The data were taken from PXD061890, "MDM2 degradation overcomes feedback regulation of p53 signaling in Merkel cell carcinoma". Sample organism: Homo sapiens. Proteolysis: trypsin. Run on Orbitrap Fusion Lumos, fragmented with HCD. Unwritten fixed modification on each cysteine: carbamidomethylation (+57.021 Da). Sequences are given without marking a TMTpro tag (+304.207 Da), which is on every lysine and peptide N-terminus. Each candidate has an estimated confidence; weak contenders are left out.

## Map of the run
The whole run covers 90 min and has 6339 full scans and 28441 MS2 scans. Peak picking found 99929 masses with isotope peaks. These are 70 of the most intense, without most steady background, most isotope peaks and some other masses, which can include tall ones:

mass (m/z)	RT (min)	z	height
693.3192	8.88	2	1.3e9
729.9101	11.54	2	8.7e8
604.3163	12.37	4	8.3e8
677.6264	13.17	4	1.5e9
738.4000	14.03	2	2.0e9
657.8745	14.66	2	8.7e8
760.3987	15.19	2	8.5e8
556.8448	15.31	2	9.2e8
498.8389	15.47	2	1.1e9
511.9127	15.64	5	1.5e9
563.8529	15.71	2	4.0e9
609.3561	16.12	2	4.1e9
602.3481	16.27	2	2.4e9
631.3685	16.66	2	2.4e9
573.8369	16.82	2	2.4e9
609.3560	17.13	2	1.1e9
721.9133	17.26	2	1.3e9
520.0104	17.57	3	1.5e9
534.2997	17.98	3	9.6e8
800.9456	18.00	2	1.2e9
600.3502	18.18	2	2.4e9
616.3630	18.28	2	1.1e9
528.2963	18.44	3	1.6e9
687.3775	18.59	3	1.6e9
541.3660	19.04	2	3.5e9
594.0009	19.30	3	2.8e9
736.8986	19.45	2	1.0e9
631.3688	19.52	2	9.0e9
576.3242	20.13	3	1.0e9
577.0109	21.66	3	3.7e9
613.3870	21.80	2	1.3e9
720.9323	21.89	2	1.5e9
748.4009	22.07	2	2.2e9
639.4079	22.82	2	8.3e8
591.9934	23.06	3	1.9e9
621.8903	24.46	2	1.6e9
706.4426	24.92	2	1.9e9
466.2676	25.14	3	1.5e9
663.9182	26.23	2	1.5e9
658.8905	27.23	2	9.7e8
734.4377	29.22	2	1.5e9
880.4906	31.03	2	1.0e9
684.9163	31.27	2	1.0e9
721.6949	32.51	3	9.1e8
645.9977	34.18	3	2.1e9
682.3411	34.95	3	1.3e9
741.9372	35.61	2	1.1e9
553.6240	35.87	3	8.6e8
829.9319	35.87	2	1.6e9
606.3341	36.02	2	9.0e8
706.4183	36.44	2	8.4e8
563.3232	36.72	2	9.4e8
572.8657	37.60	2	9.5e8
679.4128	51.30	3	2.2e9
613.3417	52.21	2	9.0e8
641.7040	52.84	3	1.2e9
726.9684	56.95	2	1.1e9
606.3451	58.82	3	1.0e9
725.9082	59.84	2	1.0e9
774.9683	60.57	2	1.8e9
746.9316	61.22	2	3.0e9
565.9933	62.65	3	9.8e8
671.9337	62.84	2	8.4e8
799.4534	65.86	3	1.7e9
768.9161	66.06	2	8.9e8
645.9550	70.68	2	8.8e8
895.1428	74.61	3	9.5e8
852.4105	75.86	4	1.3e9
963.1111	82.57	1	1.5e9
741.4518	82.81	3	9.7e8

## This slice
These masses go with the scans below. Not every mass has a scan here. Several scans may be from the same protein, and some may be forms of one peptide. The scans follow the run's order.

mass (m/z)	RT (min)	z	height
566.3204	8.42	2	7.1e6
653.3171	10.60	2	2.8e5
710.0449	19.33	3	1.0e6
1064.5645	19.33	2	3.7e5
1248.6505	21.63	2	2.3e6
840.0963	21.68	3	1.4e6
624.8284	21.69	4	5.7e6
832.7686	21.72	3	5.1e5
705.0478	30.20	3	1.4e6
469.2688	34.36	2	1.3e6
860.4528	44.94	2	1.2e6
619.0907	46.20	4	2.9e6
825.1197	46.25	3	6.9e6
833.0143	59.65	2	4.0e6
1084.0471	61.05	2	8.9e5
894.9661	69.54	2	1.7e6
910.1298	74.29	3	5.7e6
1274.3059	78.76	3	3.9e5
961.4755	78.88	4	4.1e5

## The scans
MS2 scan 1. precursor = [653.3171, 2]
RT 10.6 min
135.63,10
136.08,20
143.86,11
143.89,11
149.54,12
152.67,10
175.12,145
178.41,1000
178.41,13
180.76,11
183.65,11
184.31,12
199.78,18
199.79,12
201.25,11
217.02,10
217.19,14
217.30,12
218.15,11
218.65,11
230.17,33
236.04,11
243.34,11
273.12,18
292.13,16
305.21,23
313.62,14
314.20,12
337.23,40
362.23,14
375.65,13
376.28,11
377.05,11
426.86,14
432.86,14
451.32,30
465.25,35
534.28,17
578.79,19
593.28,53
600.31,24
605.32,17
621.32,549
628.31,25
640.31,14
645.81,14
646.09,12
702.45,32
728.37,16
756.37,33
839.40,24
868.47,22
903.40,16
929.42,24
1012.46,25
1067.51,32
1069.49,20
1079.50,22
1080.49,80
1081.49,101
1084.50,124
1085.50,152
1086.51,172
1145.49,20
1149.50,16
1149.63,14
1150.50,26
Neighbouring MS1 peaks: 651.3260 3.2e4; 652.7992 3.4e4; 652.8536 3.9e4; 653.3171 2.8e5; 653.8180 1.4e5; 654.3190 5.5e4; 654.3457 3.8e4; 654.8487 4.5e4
Peaks accounted for: y1 175.12 | b1 465.25 | b2 628.31 | b3 756.37 | b4 903.40 | y2-NH3 273.12 | b4-CH4SO 839.40 | b6-CH4SO 1067.51 | a2 600.31 | a3 728.37 | parent-CH4SO(2+) 621.32 | imm. Y 136.08 | intact tag 305.21
Candidate: CYQM(+15.99)IDR
Assignment confidence: 90%
Other candidates: none found
From: Protein prune homolog 2 (PRUNE2, Q8WUY3) (or a close relative)

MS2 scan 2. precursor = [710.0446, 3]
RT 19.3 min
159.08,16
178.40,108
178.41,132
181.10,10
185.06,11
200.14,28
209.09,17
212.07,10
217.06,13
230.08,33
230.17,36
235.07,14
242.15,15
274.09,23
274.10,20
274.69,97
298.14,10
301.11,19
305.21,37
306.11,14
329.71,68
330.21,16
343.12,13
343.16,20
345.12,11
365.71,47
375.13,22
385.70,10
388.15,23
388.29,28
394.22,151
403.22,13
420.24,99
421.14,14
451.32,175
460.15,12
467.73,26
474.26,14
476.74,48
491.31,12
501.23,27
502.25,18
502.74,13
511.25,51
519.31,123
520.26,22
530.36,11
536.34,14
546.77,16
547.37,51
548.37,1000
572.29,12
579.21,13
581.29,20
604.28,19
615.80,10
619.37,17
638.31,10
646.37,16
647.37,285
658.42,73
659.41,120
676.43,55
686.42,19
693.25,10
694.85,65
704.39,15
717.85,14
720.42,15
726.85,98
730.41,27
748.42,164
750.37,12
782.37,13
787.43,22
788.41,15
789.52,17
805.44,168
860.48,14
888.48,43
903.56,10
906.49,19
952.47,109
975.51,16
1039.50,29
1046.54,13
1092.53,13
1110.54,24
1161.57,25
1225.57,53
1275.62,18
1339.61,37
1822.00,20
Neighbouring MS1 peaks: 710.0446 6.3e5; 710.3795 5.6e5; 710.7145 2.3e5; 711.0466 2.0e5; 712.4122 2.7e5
Peaks accounted for: y1 451.32 | y2 548.37 | y2(2+) 274.69 | y3 676.43 | y4 789.52 | y5 903.56 | b1 420.24 | b2 519.31 | b3 647.37 | b4 748.42 | b5 805.44 | b6 952.47 | b7 1039.50 | b8 1110.54 | b9 1225.57 | b10 1339.61 | y2-H2O 530.36 | y3-H2O 658.42 | y3-NH3 659.41 | y3-NH3(2+) 330.21 | b4-H2O 730.41 | b5-H2O 787.43 | b5-NH3 788.41 | b6-CH4SO 888.48 | b7-CH4SO 975.51 | b8-CH4SO 1046.54 | b8-H2O 1092.53 | b9-CH4SO 1161.57 | b10-CH4SO 1275.62 | a2 491.31 | a3 619.37 | a4 720.42 | int TG 159.08 | int M(+15.99)S-H2O 217.06 | int DN 230.08 | int M(+15.99)S 235.07 | int LQ 242.15 | int SAD 274.10 | int ADN 301.11 | int TGM(+15.99) 306.11 | int DNL 343.16 | int SADN 388.15 | int M(+15.99)SAD 421.14 | intact tag 305.21
Candidate: DVQTGM(+15.99)SADNLQPK
Assignment confidence: 99%
Other candidates: none found
From: Protein prune homolog 2 (PRUNE2, Q8WUY3)

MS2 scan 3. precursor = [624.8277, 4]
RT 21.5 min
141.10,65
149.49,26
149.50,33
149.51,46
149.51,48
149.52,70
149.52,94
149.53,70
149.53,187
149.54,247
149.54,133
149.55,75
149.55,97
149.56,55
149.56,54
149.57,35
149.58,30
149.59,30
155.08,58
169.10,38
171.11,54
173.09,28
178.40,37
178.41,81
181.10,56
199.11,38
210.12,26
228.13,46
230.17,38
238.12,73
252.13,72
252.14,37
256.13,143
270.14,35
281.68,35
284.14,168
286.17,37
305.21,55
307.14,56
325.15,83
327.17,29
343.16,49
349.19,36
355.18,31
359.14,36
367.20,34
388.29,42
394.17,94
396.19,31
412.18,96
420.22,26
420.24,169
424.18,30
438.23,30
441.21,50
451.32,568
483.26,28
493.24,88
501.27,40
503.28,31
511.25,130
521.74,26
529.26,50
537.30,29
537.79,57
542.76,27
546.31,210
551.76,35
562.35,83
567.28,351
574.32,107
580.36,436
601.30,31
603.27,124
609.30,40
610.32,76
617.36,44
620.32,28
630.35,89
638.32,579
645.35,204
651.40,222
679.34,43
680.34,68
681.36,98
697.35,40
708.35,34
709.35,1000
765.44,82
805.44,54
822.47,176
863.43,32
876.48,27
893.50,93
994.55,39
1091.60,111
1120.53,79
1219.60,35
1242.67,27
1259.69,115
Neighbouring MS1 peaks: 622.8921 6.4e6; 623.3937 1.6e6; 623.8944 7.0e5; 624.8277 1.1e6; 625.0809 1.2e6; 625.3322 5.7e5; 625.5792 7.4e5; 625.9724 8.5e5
Peaks accounted for: y1 451.32 | y2 580.36 | y3 651.40 | y4 765.44 | y5 822.47 | y6 893.50 | y7 994.55 | y8 1091.60 | y8(2+) 546.31 | y10 1259.69 | y10(2+) 630.35 | b1 420.24 | b2 567.28 | b3 638.32 | b4 709.35 | b6 863.43 | y2-H2O 562.35 | y2-H2O(2+) 281.68 | y5-NH3 805.44 | y6-NH3 876.48 | y8-H2O(2+) 537.30 | y8-NH3(2+) 537.79 | y10-NH3 1242.67 | b2-CH4SO 503.28 | b3-CH4SO 574.32 | b4-CH4SO 645.35 | b9-H2O 1120.53 | b10-H2O 1219.60 | a3 610.32 | a4 681.36 | parent-H2O(4+) 620.32 | int AP-CO 141.10 | int PG 155.08 | int AP 169.10 | int PT-CO 171.11 | int TA 173.09 | int PT-H2O 181.10 | int PT 199.11 | int PGT-H2O 238.12 | int APT-H2O 252.13 | int PGT 256.13 | int APT 270.14 | int APGT 327.17 | int PGTS 343.16 | int PAPT 367.20 | int PAPTA 438.23 | int PTAGN 441.21 | int PGTSSV 529.26 | intact tag 305.21
Candidate: DM(+15.99)AAPGTSSVPAPTAGNAEK
Assignment confidence: 99%
Other candidates: none found
From: Probable ATP-dependent RNA helicase DDX46 (DDX46, Q7L014)

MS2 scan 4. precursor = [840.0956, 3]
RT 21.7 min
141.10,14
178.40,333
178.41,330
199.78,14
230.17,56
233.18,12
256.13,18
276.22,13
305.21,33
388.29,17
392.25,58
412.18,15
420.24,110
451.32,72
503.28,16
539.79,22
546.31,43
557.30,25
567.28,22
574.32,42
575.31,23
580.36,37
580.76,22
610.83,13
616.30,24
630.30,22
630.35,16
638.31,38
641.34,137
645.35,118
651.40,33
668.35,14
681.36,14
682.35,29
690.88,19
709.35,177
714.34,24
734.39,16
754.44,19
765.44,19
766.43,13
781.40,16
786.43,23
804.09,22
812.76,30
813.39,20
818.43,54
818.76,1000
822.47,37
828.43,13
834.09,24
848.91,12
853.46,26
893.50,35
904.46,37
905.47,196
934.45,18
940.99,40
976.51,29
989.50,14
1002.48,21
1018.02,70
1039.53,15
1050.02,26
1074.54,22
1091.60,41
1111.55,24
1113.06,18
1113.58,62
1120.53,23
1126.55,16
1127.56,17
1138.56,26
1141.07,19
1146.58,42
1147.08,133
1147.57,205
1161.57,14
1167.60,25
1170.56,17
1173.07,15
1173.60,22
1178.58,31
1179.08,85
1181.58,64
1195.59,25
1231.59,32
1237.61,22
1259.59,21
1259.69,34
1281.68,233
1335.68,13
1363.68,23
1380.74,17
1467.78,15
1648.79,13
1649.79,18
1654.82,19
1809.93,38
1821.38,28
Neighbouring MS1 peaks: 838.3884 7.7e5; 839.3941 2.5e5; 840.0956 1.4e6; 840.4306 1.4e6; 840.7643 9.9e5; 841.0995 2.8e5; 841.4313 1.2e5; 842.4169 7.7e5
Peaks accounted for: no ion series assigned
Candidate: unknown

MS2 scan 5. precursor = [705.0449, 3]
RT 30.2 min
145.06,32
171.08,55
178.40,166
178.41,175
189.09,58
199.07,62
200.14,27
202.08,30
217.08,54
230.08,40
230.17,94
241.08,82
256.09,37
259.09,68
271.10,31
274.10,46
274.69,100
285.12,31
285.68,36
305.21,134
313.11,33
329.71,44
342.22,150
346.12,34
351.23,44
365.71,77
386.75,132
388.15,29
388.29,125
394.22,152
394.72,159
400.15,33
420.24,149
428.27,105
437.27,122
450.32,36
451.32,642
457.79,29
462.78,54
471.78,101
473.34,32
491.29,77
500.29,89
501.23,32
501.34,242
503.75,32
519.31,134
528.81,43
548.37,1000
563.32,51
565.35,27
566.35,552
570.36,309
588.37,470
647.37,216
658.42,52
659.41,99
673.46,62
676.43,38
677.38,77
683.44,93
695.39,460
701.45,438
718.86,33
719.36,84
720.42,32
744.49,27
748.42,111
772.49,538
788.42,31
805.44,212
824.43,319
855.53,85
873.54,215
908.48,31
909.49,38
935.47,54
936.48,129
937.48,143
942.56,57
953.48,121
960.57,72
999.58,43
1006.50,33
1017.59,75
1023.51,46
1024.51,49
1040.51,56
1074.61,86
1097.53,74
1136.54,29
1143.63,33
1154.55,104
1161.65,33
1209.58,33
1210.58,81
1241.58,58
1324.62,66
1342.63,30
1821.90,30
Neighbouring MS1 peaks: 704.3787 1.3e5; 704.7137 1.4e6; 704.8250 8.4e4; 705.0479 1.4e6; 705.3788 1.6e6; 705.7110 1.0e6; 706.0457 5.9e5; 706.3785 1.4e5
Peaks accounted for: y1 451.32 | y2 548.37 | y2(2+) 274.69 | y3 676.43 | b1 420.24 | b2 519.31 | b3 647.37 | b4 748.42 | b5 805.44 | b6 936.48 | b7 1023.51 | b9 1209.58 | y3-H2O 658.42 | y3-NH3 659.41 | y4-NH3 772.49 | y4-NH3(2+) 386.75 | b5-NH3 788.42 | a4 720.42 | a6 908.48 | int SAD-H2O 256.09 | int SAD 274.10 | int SADN 388.15 | intact tag 305.21 | a6 M+1 909.49 | b6 M+1 937.48 | b7 M+1 1024.51 | b9 M+1 1210.58
Candidate: DVQTGMSADNLQPK via the M+1 peak
Assignment confidence: 65%
Other candidates: DVQTGMSADN(+0.98)LQPK, probability 35%
From: Protein prune homolog 2 (PRUNE2, Q8WUY3)

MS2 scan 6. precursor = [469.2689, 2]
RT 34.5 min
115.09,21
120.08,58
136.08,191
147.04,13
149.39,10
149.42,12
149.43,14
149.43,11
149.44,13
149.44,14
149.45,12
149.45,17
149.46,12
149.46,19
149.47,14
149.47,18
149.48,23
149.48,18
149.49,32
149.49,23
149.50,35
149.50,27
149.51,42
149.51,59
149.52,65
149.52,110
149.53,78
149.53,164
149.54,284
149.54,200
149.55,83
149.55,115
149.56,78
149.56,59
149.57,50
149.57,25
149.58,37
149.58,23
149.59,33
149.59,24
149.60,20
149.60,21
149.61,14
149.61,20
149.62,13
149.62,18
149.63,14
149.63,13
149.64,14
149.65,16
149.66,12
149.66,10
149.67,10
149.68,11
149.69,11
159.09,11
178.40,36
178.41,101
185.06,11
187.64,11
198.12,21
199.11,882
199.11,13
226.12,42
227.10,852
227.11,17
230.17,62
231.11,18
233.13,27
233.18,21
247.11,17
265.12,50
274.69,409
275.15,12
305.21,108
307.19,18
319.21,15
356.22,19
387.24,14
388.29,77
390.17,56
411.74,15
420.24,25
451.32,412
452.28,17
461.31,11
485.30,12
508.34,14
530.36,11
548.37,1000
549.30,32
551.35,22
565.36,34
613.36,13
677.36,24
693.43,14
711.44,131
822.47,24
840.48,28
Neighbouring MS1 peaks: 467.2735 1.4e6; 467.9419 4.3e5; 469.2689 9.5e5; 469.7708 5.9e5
Peaks accounted for: no ion series assigned
Candidate: no confident match

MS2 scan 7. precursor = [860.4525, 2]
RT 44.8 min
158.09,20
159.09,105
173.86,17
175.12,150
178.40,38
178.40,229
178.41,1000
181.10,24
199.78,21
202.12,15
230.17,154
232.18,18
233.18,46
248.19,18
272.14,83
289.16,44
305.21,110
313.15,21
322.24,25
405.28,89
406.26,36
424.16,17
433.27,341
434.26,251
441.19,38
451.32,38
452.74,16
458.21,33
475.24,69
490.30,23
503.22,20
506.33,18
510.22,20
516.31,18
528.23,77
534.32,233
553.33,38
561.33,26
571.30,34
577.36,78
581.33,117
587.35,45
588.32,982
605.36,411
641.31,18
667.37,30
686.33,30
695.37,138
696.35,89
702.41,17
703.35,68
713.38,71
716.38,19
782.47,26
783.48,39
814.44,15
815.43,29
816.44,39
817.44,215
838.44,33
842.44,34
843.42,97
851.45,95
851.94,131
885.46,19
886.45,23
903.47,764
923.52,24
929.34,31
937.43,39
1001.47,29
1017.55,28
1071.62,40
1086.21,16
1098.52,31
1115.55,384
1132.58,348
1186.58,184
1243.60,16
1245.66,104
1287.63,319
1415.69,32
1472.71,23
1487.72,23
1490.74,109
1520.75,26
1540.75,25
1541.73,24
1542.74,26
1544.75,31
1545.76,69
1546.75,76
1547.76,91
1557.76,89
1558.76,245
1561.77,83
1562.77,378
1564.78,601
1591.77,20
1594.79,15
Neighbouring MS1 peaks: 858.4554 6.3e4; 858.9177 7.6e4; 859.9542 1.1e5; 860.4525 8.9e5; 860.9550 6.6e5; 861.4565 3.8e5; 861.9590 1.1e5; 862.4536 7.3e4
Peaks accounted for: y1 175.12 | y2 289.16 | y3 475.24 | y4 588.32 | y5 703.35 | y6 816.44 | y7 903.47 | y9 1115.55 | y10 1186.58 | y11 1287.63 | b1 433.27 | b2 534.32 | b3 605.36 | b4 702.41 | b5 817.44 | b7 1017.55 | b8 1132.58 | b9 1245.66 | y1-NH3 158.09 | y2-NH3 272.14 | y3-NH3 458.21 | y4-NH3 571.30 | y5-NH3 686.33 | y7-H2O 885.46 | y8-NH3 1001.47 | y9-NH3 1098.52 | b2-H2O 516.31 | b3-H2O 587.35 | a1 405.28 | a2 506.33 | a3 577.36 | parent-H2O(2+) 851.45 | parent-NH3(2+) 851.94 | int PDSLD 528.23 | int PDSLDL 641.31 | imm. W 159.09 | intact tag 305.21
Candidate: QTAPDSLDLWNR
Assignment confidence: 99%
Other candidates: none found
From: Protein prune homolog 2 (PRUNE2, Q8WUY3)

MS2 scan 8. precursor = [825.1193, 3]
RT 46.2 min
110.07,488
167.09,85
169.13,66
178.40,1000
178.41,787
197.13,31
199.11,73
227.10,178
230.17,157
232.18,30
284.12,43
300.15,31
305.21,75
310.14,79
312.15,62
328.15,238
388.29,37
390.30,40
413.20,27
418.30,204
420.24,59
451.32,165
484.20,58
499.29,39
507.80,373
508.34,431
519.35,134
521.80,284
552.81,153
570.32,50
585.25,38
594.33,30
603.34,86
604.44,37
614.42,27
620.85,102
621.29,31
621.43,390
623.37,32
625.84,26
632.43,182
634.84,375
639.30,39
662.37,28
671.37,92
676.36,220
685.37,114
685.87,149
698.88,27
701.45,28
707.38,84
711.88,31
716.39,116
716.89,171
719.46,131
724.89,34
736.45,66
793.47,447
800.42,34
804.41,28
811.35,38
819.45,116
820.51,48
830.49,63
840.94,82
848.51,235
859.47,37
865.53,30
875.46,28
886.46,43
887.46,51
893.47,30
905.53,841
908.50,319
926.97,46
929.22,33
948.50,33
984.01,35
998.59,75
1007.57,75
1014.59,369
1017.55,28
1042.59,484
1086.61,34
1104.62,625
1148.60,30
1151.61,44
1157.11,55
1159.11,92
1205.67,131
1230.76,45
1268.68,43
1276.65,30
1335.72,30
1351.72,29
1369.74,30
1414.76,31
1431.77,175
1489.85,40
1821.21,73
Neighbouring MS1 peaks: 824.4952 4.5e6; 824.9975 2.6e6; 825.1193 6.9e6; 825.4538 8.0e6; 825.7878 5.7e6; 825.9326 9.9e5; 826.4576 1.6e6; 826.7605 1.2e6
Peaks accounted for: y1 451.32 | y2 508.34 | y3 621.43 | y4 736.45 | y5 793.47 | y6 908.50 | y7 1007.57 | y8 1104.62 | y8(2+) 552.81 | y9 1205.67 | y9(2+) 603.34 | y11 1431.77 | y11(2+) 716.39 | b1 418.30 | b2 519.35 | b3 632.43 | b4 719.46 | b5 848.51 | b6 905.53 | b7 1042.59 | b7(2+) 521.80 | b8(2+) 570.32 | b9 1268.68 | b9(2+) 634.84 | b10 1369.74 | b10(2+) 685.37 | b13(2+) 840.94 | b15(2+) 926.97 | y8-H2O 1086.61 | y9-H2O(2+) 594.33 | y11-H2O(2+) 707.38 | b3-H2O 614.42 | b4-H2O 701.45 | b5-H2O 830.49 | b9-H2O(2+) 625.84 | b10-H2O 1351.72 | b10-H2O(2+) 676.36 | b11-H2O(2+) 724.89 | a1 390.30 | a3 604.44 | a5 820.51 | a7 1014.59 | parent-NH3(3+) 819.45 | int PV-CO 169.13 | int PV 197.13 | int TP 199.11 | int PE 227.10 | int PET-H2O 310.14 | int PVD 312.15 | int PET 328.15 | int TPVD 413.20 | int PVDGD 484.20 | int PETPVD 639.30 | imm. H 110.07 | intact tag 305.21 | b10(2+) M+1 685.87 | y11(2+) M+1 716.89
Candidate: LTLSEGHPETPVDGDLGK
Assignment confidence: 99%
Other candidates: none found
From: Protein prune homolog 2 (PRUNE2, Q8WUY3)

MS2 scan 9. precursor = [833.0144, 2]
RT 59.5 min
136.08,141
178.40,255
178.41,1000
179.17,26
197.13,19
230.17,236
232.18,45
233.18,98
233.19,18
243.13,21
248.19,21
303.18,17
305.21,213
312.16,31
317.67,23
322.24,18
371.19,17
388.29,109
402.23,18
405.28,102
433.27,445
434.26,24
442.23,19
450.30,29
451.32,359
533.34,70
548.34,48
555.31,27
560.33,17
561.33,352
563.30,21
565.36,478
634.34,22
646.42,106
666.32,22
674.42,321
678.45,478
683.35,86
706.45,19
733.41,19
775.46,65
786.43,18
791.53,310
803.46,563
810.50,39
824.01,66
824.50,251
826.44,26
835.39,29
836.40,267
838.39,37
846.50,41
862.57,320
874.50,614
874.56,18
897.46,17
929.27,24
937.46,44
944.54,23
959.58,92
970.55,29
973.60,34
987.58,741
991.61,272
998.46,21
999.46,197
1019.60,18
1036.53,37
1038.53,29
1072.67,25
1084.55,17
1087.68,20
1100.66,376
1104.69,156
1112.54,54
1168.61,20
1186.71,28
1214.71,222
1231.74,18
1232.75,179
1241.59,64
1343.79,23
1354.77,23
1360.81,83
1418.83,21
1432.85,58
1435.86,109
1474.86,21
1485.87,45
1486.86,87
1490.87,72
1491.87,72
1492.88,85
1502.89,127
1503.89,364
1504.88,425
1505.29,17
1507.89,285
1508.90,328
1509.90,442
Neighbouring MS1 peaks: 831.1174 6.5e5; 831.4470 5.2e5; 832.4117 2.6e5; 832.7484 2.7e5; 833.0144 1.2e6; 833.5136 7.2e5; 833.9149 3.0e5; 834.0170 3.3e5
Peaks accounted for: y1 451.32 | y2 565.36 | y3 678.45 | y4 791.53 | y5 862.57 | y6 991.61 | y7 1104.69 | y8 1232.75 | b1 433.27 | b2 561.33 | b3 674.42 | b4 803.46 | b5 874.50 | b6 987.58 | b7 1100.66 | b8 1214.71 | y2-NH3 548.34 | y6-H2O 973.60 | y7-NH3 1087.68 | b4-NH3 786.43 | b6-NH3 970.55 | a1 405.28 | a2 533.34 | a3 646.42 | a4 775.46 | a5 846.50 | a6 959.58 | a7 1072.67 | a8 1186.71 | parent-H2O(2+) 824.01 | parent-NH3(2+) 824.50 | int LE 243.13 | int QLE 371.19 | int QLEA 442.23 | intact tag 305.21
Candidate: QQLEALLNK
Assignment confidence: 99%
Other candidates: none found
From: N-alpha-acetyltransferase 38, NatC auxiliary subunit (NAA38, Q9BRA0)
Looks chimeric with: EMSADVVCMSLANVPPGEQR [z=3] - y2 303.18 | y6 683.35 | b5 838.39 | b6 937.46 | b7 1036.53

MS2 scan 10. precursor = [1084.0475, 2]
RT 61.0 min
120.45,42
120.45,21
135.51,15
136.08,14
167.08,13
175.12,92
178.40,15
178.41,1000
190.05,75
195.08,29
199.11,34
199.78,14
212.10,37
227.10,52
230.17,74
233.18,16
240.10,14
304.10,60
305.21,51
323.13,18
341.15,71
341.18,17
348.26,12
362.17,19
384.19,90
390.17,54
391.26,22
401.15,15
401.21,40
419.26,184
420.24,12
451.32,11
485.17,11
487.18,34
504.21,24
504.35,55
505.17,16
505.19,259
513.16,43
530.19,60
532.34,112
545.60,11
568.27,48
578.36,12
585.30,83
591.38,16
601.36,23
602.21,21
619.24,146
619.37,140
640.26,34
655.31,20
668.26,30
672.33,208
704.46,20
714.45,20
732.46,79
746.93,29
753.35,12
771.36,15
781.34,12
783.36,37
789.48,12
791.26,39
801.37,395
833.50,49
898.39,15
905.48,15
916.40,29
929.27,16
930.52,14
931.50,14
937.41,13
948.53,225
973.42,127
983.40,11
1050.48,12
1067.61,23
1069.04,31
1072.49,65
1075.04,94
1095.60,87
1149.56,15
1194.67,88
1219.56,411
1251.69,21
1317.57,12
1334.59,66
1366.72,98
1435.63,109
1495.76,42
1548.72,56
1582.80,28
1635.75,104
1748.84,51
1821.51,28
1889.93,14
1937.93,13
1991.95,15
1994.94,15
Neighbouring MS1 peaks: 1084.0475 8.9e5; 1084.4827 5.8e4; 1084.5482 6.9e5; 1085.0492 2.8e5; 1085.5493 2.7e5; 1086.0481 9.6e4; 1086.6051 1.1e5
Peaks accounted for: y1 175.12 | y3 401.21 | y5 585.30 | y6 672.33 | y7 801.37 | y8 916.40 | y9 973.42 | y10 1072.49 | y11 1219.56 | y12 1334.59 | y13 1435.63 | y14 1548.72 | y15 1635.75 | y16 1748.84 | b1 419.26 | b2 532.34 | b3 619.37 | b4 732.46 | b5 833.50 | b6 948.53 | b7 1095.60 | b8 1194.67 | b9 1251.69 | b10 1366.72 | b11 1495.76 | b12 1582.80 | y3-NH3 384.19 | y5-NH3 568.27 | y6-NH3 655.31 | y7-H2O 783.36 | y8-H2O 898.39 | y12-NH3 1317.57 | b3-H2O 601.36 | b4-H2O 714.45 | b6-H2O 930.52 | b6-NH3 931.50 | a1 391.26 | a2 504.35 | a3 591.38 | a4 704.46 | a7 1067.61 | parent-H2O(2+) 1075.04 | int PE-CO 199.11 | int PE 227.10 | int DFV 362.17 | intact tag 305.21
Candidate: NLSLTDFVGDESPSPER
Assignment confidence: 99%
Other candidates: none found
From: Protein prune homolog 2 (PRUNE2, Q8WUY3)

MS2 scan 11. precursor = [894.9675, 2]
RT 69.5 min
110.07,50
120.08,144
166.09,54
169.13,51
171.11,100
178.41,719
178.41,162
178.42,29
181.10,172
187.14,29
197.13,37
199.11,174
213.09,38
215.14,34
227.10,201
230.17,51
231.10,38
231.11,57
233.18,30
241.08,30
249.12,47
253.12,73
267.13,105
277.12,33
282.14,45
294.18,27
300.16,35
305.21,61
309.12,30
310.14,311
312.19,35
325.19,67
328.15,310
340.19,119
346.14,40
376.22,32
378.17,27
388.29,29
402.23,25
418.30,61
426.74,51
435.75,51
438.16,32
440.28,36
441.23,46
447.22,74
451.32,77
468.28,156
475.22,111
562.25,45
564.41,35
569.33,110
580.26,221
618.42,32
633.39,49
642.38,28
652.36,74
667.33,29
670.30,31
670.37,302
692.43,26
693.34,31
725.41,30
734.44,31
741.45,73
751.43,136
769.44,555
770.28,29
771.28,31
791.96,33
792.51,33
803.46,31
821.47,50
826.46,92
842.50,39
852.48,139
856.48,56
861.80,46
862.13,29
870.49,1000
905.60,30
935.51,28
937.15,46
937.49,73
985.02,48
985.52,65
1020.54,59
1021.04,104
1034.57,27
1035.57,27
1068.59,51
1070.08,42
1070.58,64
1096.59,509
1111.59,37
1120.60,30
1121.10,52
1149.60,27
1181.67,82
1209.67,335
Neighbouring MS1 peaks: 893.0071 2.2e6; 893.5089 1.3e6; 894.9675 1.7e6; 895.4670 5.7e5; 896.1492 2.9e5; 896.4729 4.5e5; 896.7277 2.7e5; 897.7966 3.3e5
Peaks accounted for: y2 253.12 | y5 580.26 | y6 693.34 | b1 468.28 | b2 569.33 | b3 670.37 | b4 769.44 | b5 870.49 | b7 1096.59 | b8 1209.67 | y5-H2O 562.25 | b3-H2O 652.36 | b4-H2O 751.43 | b5-H2O 852.48 | a1 440.28 | a3 642.38 | a4 741.45 | a5 842.50 | a7 1068.59 | a8 1181.67 | int TP-CO 171.11 | int TP-H2O 181.10 | int TP 199.11 | int TE-H2O 213.09 | int PE 227.10 | int TE 231.10 | int EF-CO 249.12 | int EF 277.12 | int LPT-H2O 294.18 | int TPE-H2O 310.14 | int LPT 312.19 | int TPE 328.15 | int PEL 340.19 | int TEF 378.17 | int TPEL 441.23 | int PTEF 475.22 | int PELPTE 667.33 | imm. F 120.08 | intact tag 305.21
Candidate: YTTVTPELPTEFS
Assignment confidence: 99%
Other candidates: none found
From: Transmembrane protein 135 (TMEM135, Q86UB9)

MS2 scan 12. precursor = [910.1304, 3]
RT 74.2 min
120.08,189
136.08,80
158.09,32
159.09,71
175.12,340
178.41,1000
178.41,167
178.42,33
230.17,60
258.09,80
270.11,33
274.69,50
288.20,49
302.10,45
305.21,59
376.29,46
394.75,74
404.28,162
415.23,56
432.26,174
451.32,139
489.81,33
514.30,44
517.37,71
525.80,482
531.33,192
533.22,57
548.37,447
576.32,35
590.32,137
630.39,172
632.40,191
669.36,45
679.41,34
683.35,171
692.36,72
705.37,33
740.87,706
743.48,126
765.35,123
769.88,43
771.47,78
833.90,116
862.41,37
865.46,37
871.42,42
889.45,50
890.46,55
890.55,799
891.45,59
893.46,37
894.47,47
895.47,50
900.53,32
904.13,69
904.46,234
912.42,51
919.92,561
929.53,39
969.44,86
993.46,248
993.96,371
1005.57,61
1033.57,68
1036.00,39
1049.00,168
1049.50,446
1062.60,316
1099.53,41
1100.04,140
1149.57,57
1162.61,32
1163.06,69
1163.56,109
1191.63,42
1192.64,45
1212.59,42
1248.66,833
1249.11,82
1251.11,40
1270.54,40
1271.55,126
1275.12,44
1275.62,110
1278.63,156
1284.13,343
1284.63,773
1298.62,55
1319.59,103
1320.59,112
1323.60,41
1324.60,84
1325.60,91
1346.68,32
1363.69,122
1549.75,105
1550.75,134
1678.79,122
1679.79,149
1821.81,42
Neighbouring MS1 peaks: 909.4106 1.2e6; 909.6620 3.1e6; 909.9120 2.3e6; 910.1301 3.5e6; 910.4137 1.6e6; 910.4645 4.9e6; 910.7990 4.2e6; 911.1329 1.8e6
Peaks accounted for: y1 175.12 | y2 288.20 | y4 432.26 | y5 531.33 | y6 630.39 | y7 743.48 | y8 890.55 | y9 1005.57 | y10 1062.60 | y11 1191.63 | y12 1248.66 | y13 1363.69 | y15 1549.75 | y16 1678.79 | y19(2+) 1049.00 | y21(2+) 1163.06 | b1 404.28 | b2 517.37 | b3 632.40 | b4(2+) 394.75 | b6(2+) 525.80 | b7(2+) 590.32 | b9(2+) 683.35 | b10(2+) 740.87 | b12(2+) 833.90 | b13(2+) 862.41 | b14(2+) 919.92 | b15(2+) 993.46 | b17(2+) 1099.53 | y1-NH3 158.09 | y4-NH3 415.23 | y5-NH3 514.30 | b4-NH3 771.47 | b6-NH3 1033.57 | b7-NH3 1162.61 | b14-NH3 1821.81 | b20-NH3(2+) 1212.59 | a1 376.29 | parent-H2O(3+) 904.13 | parent-NH3(3+) 904.46 | int DEG 302.10 | imm. F 120.08 | intact tag 305.21 | b15(2+) M+1 993.96 | y21(2+) M+1 1163.56 | y11 M+1 1192.64 | y15 M+1 1550.75 | y16 M+1 1679.79
Candidate: VIDRFDEGEDGEGDFLVVGSIR
Assignment confidence: 99%
Other candidates: none found
From: Protein AATF (AATF, Q9NY61)

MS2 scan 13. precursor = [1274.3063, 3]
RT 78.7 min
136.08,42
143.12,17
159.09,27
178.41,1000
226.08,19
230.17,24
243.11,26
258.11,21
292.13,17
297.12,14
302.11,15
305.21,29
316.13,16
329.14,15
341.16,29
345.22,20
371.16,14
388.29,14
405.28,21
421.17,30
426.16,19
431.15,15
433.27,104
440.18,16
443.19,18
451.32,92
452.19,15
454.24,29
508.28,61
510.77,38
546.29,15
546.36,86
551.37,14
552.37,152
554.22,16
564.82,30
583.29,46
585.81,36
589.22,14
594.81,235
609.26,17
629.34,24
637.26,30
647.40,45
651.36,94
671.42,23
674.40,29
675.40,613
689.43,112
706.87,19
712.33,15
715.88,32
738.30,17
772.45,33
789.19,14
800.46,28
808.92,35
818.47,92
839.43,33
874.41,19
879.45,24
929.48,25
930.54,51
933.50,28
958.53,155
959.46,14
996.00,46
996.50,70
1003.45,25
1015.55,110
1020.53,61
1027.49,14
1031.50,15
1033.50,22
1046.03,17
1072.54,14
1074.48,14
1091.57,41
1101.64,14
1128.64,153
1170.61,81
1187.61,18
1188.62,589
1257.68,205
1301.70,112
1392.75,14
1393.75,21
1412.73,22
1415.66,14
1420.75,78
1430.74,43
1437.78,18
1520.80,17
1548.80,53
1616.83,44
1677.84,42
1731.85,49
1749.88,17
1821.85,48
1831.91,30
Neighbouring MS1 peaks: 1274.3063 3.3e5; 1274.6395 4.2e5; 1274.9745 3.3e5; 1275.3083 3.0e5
Peaks accounted for: y1 451.32 | y2 552.37 | y3 689.43 | y3(2+) 345.22 | y4 818.47 | y5 933.50 | y6 1020.53 | y6(2+) 510.77 | y7 1091.57 | y7(2+) 546.29 | y8 1188.62 | y8(2+) 594.81 | y9 1301.70 | y9(2+) 651.36 | y10 1430.74 | y10(2+) 715.88 | y11 1616.83 | y11(2+) 808.92 | y12 1731.85 | y16(2+) 1072.54 | b1 433.27 | b2 546.36 | b3 675.40 | b4 772.45 | b5 958.53 | b6 1015.55 | b7 1128.64 | b8 1257.68 | b9 1420.75 | b10 1548.80 | b11 1677.84 | y3-H2O 671.42 | y4-H2O 800.46 | y8-H2O 1170.61 | y8-H2O(2+) 585.81 | y10-H2O 1412.73 | y10-H2O(2+) 706.87 | a1 405.28 | a3 647.40 | a5 930.54 | a9 1392.75 | int NQ 243.11 | int QE 258.11 | int YQ 292.13 | int DW 302.11 | int WE 316.13 | int QEA 329.14 | int PWG 341.16 | int PASD 371.16 | int EYQ 421.17 | int DWE 431.15 | int QEAN 443.19 | int PWGL 454.24 | int PWGLE 583.29 | int PASDEH 637.26 | imm. Y 136.08 | imm. W 159.09 | intact tag 305.21 | a9 M+1 1393.75
Candidate: QLEPWGLEYQEANQVDWELPASDEHTK
Assignment confidence: 99%
Other candidates: none found
From: Protein prune homolog 2 (PRUNE2, Q8WUY3)

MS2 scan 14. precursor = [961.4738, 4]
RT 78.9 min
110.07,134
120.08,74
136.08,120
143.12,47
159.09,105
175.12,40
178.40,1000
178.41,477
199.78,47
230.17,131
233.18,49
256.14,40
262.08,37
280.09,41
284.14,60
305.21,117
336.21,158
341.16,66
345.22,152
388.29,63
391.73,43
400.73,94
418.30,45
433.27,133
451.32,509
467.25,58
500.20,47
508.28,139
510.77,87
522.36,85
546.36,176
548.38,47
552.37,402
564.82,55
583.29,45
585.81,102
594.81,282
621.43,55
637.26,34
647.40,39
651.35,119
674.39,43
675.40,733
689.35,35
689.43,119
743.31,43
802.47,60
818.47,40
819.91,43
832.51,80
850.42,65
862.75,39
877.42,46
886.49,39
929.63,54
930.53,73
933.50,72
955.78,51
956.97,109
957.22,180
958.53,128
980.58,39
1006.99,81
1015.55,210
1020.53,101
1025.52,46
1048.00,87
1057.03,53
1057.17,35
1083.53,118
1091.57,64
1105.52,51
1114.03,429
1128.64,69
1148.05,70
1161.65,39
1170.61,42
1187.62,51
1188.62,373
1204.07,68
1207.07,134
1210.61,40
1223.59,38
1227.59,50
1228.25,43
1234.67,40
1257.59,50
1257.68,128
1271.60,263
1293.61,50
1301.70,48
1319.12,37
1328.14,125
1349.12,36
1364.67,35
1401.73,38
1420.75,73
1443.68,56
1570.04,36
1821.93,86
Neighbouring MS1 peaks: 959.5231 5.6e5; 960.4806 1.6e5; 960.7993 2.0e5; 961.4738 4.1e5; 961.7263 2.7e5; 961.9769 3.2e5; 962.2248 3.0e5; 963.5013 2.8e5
Relative to scan 13, the neutral mass is about 21.97 Da heavier. Shared peaks include that scan's y5, y6, y6(2+), y7, y8, y8(2+), y9 and y9(2+). Moved by the same mass, divided by the ion's charge: scan 13's y16(2+) to 1083.53.
Peaks accounted for: y1 451.32 | y2 552.37 | y3 689.43 | y3(2+) 345.22 | y4 818.47 | y5 933.50 | y5(2+) 467.25 | y6 1020.53 | y6(2+) 510.77 | y7 1091.57 | y8 1188.62 | y8(2+) 594.81 | y9 1301.70 | y9(2+) 651.35 | y12(2+) 877.42 | y15(2+) 1048.00 | y16(2+) 1083.53 | y17(2+) 1148.05 | y19(2+) 1293.61 | y19(3+) 862.75 | b1 433.27 | b2 546.36 | b3 675.40 | b5 958.53 | b6 1015.55 | b7 1128.64 | b8 1257.68 | b9 1420.75 | y3-H2O(2+) 336.21 | y4-H2O(2+) 400.73 | y8-H2O 1170.61 | y8-H2O(2+) 585.81 | y20-H2O(2+) 1349.12 | a3 647.40 | a5 930.53 | parent-H2O(4+) 956.97 | parent-NH3(4+) 957.22 | int PW-CO 256.14 | int PW 284.14 | int PWG 341.16 | int PASDE 500.20 | int PWGLE 583.29 | int PASDEH 637.26 | imm. H 110.07 | imm. Y 136.08 | imm. W 159.09 | intact tag 305.21
Candidate: QLEPWGLEYQEANQVDWELPASDEHTK, carrying a sodium ion in place of a proton (+21.982 Da) at an undetermined site
Assignment confidence: 90%
Other candidates: none found
From: Protein prune homolog 2 (PRUNE2, Q8WUY3)

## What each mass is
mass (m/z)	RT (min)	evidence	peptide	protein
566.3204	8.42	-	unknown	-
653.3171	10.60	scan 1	CYQM(+15.99)IDR	PRUNE2 (or a close relative)
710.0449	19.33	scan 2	DVQTGM(+15.99)SADNLQPK	PRUNE2
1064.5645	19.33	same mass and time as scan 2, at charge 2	DVQTGM(+15.99)SADNLQPK	PRUNE2
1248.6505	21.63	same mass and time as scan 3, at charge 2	DM(+15.99)AAPGTSSVPAPTAGNAEK	DDX46
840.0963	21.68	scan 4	unknown	-
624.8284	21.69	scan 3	DM(+15.99)AAPGTSSVPAPTAGNAEK	DDX46
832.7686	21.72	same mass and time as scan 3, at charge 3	DM(+15.99)AAPGTSSVPAPTAGNAEK	DDX46
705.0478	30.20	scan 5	DVQTGMSADNLQPK via the M+1 peak (uncertain)	PRUNE2
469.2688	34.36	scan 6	unknown	-
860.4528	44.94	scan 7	QTAPDSLDLWNR	PRUNE2
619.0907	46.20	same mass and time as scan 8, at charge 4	LTLSEGHPETPVDGDLGK	PRUNE2
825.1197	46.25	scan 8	LTLSEGHPETPVDGDLGK	PRUNE2
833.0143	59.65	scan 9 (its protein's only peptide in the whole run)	QQLEALLNK	NAA38 (rests on one peptide)
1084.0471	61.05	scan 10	NLSLTDFVGDESPSPER	PRUNE2
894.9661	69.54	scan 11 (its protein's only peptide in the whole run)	YTTVTPELPTEFS	TMEM135 (rests on one peptide)
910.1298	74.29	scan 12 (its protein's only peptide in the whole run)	VIDRFDEGEDGEGDFLVVGSIR	AATF (rests on one peptide)
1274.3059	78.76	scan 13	QLEPWGLEYQEANQVDWELPASDEHTK	PRUNE2
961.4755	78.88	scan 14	QLEPWGLEYQEANQVDWELPASDEHTK plus a sodium ion in place of a proton (+21.982 Da), site not determined	PRUNE2

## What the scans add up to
- Scans 1, 2, 5, 7, 8, 10, 13 and 14: 6 peptides of Protein prune homolog 2 (PRUNE2, Q8WUY3). These scans cover residues 584-600, 1106-1117, 1171-1197, 1414-1427, 2322-2339 and 2981-2987 of its 3088 residues. 1 of the peptides could also come from a close relative.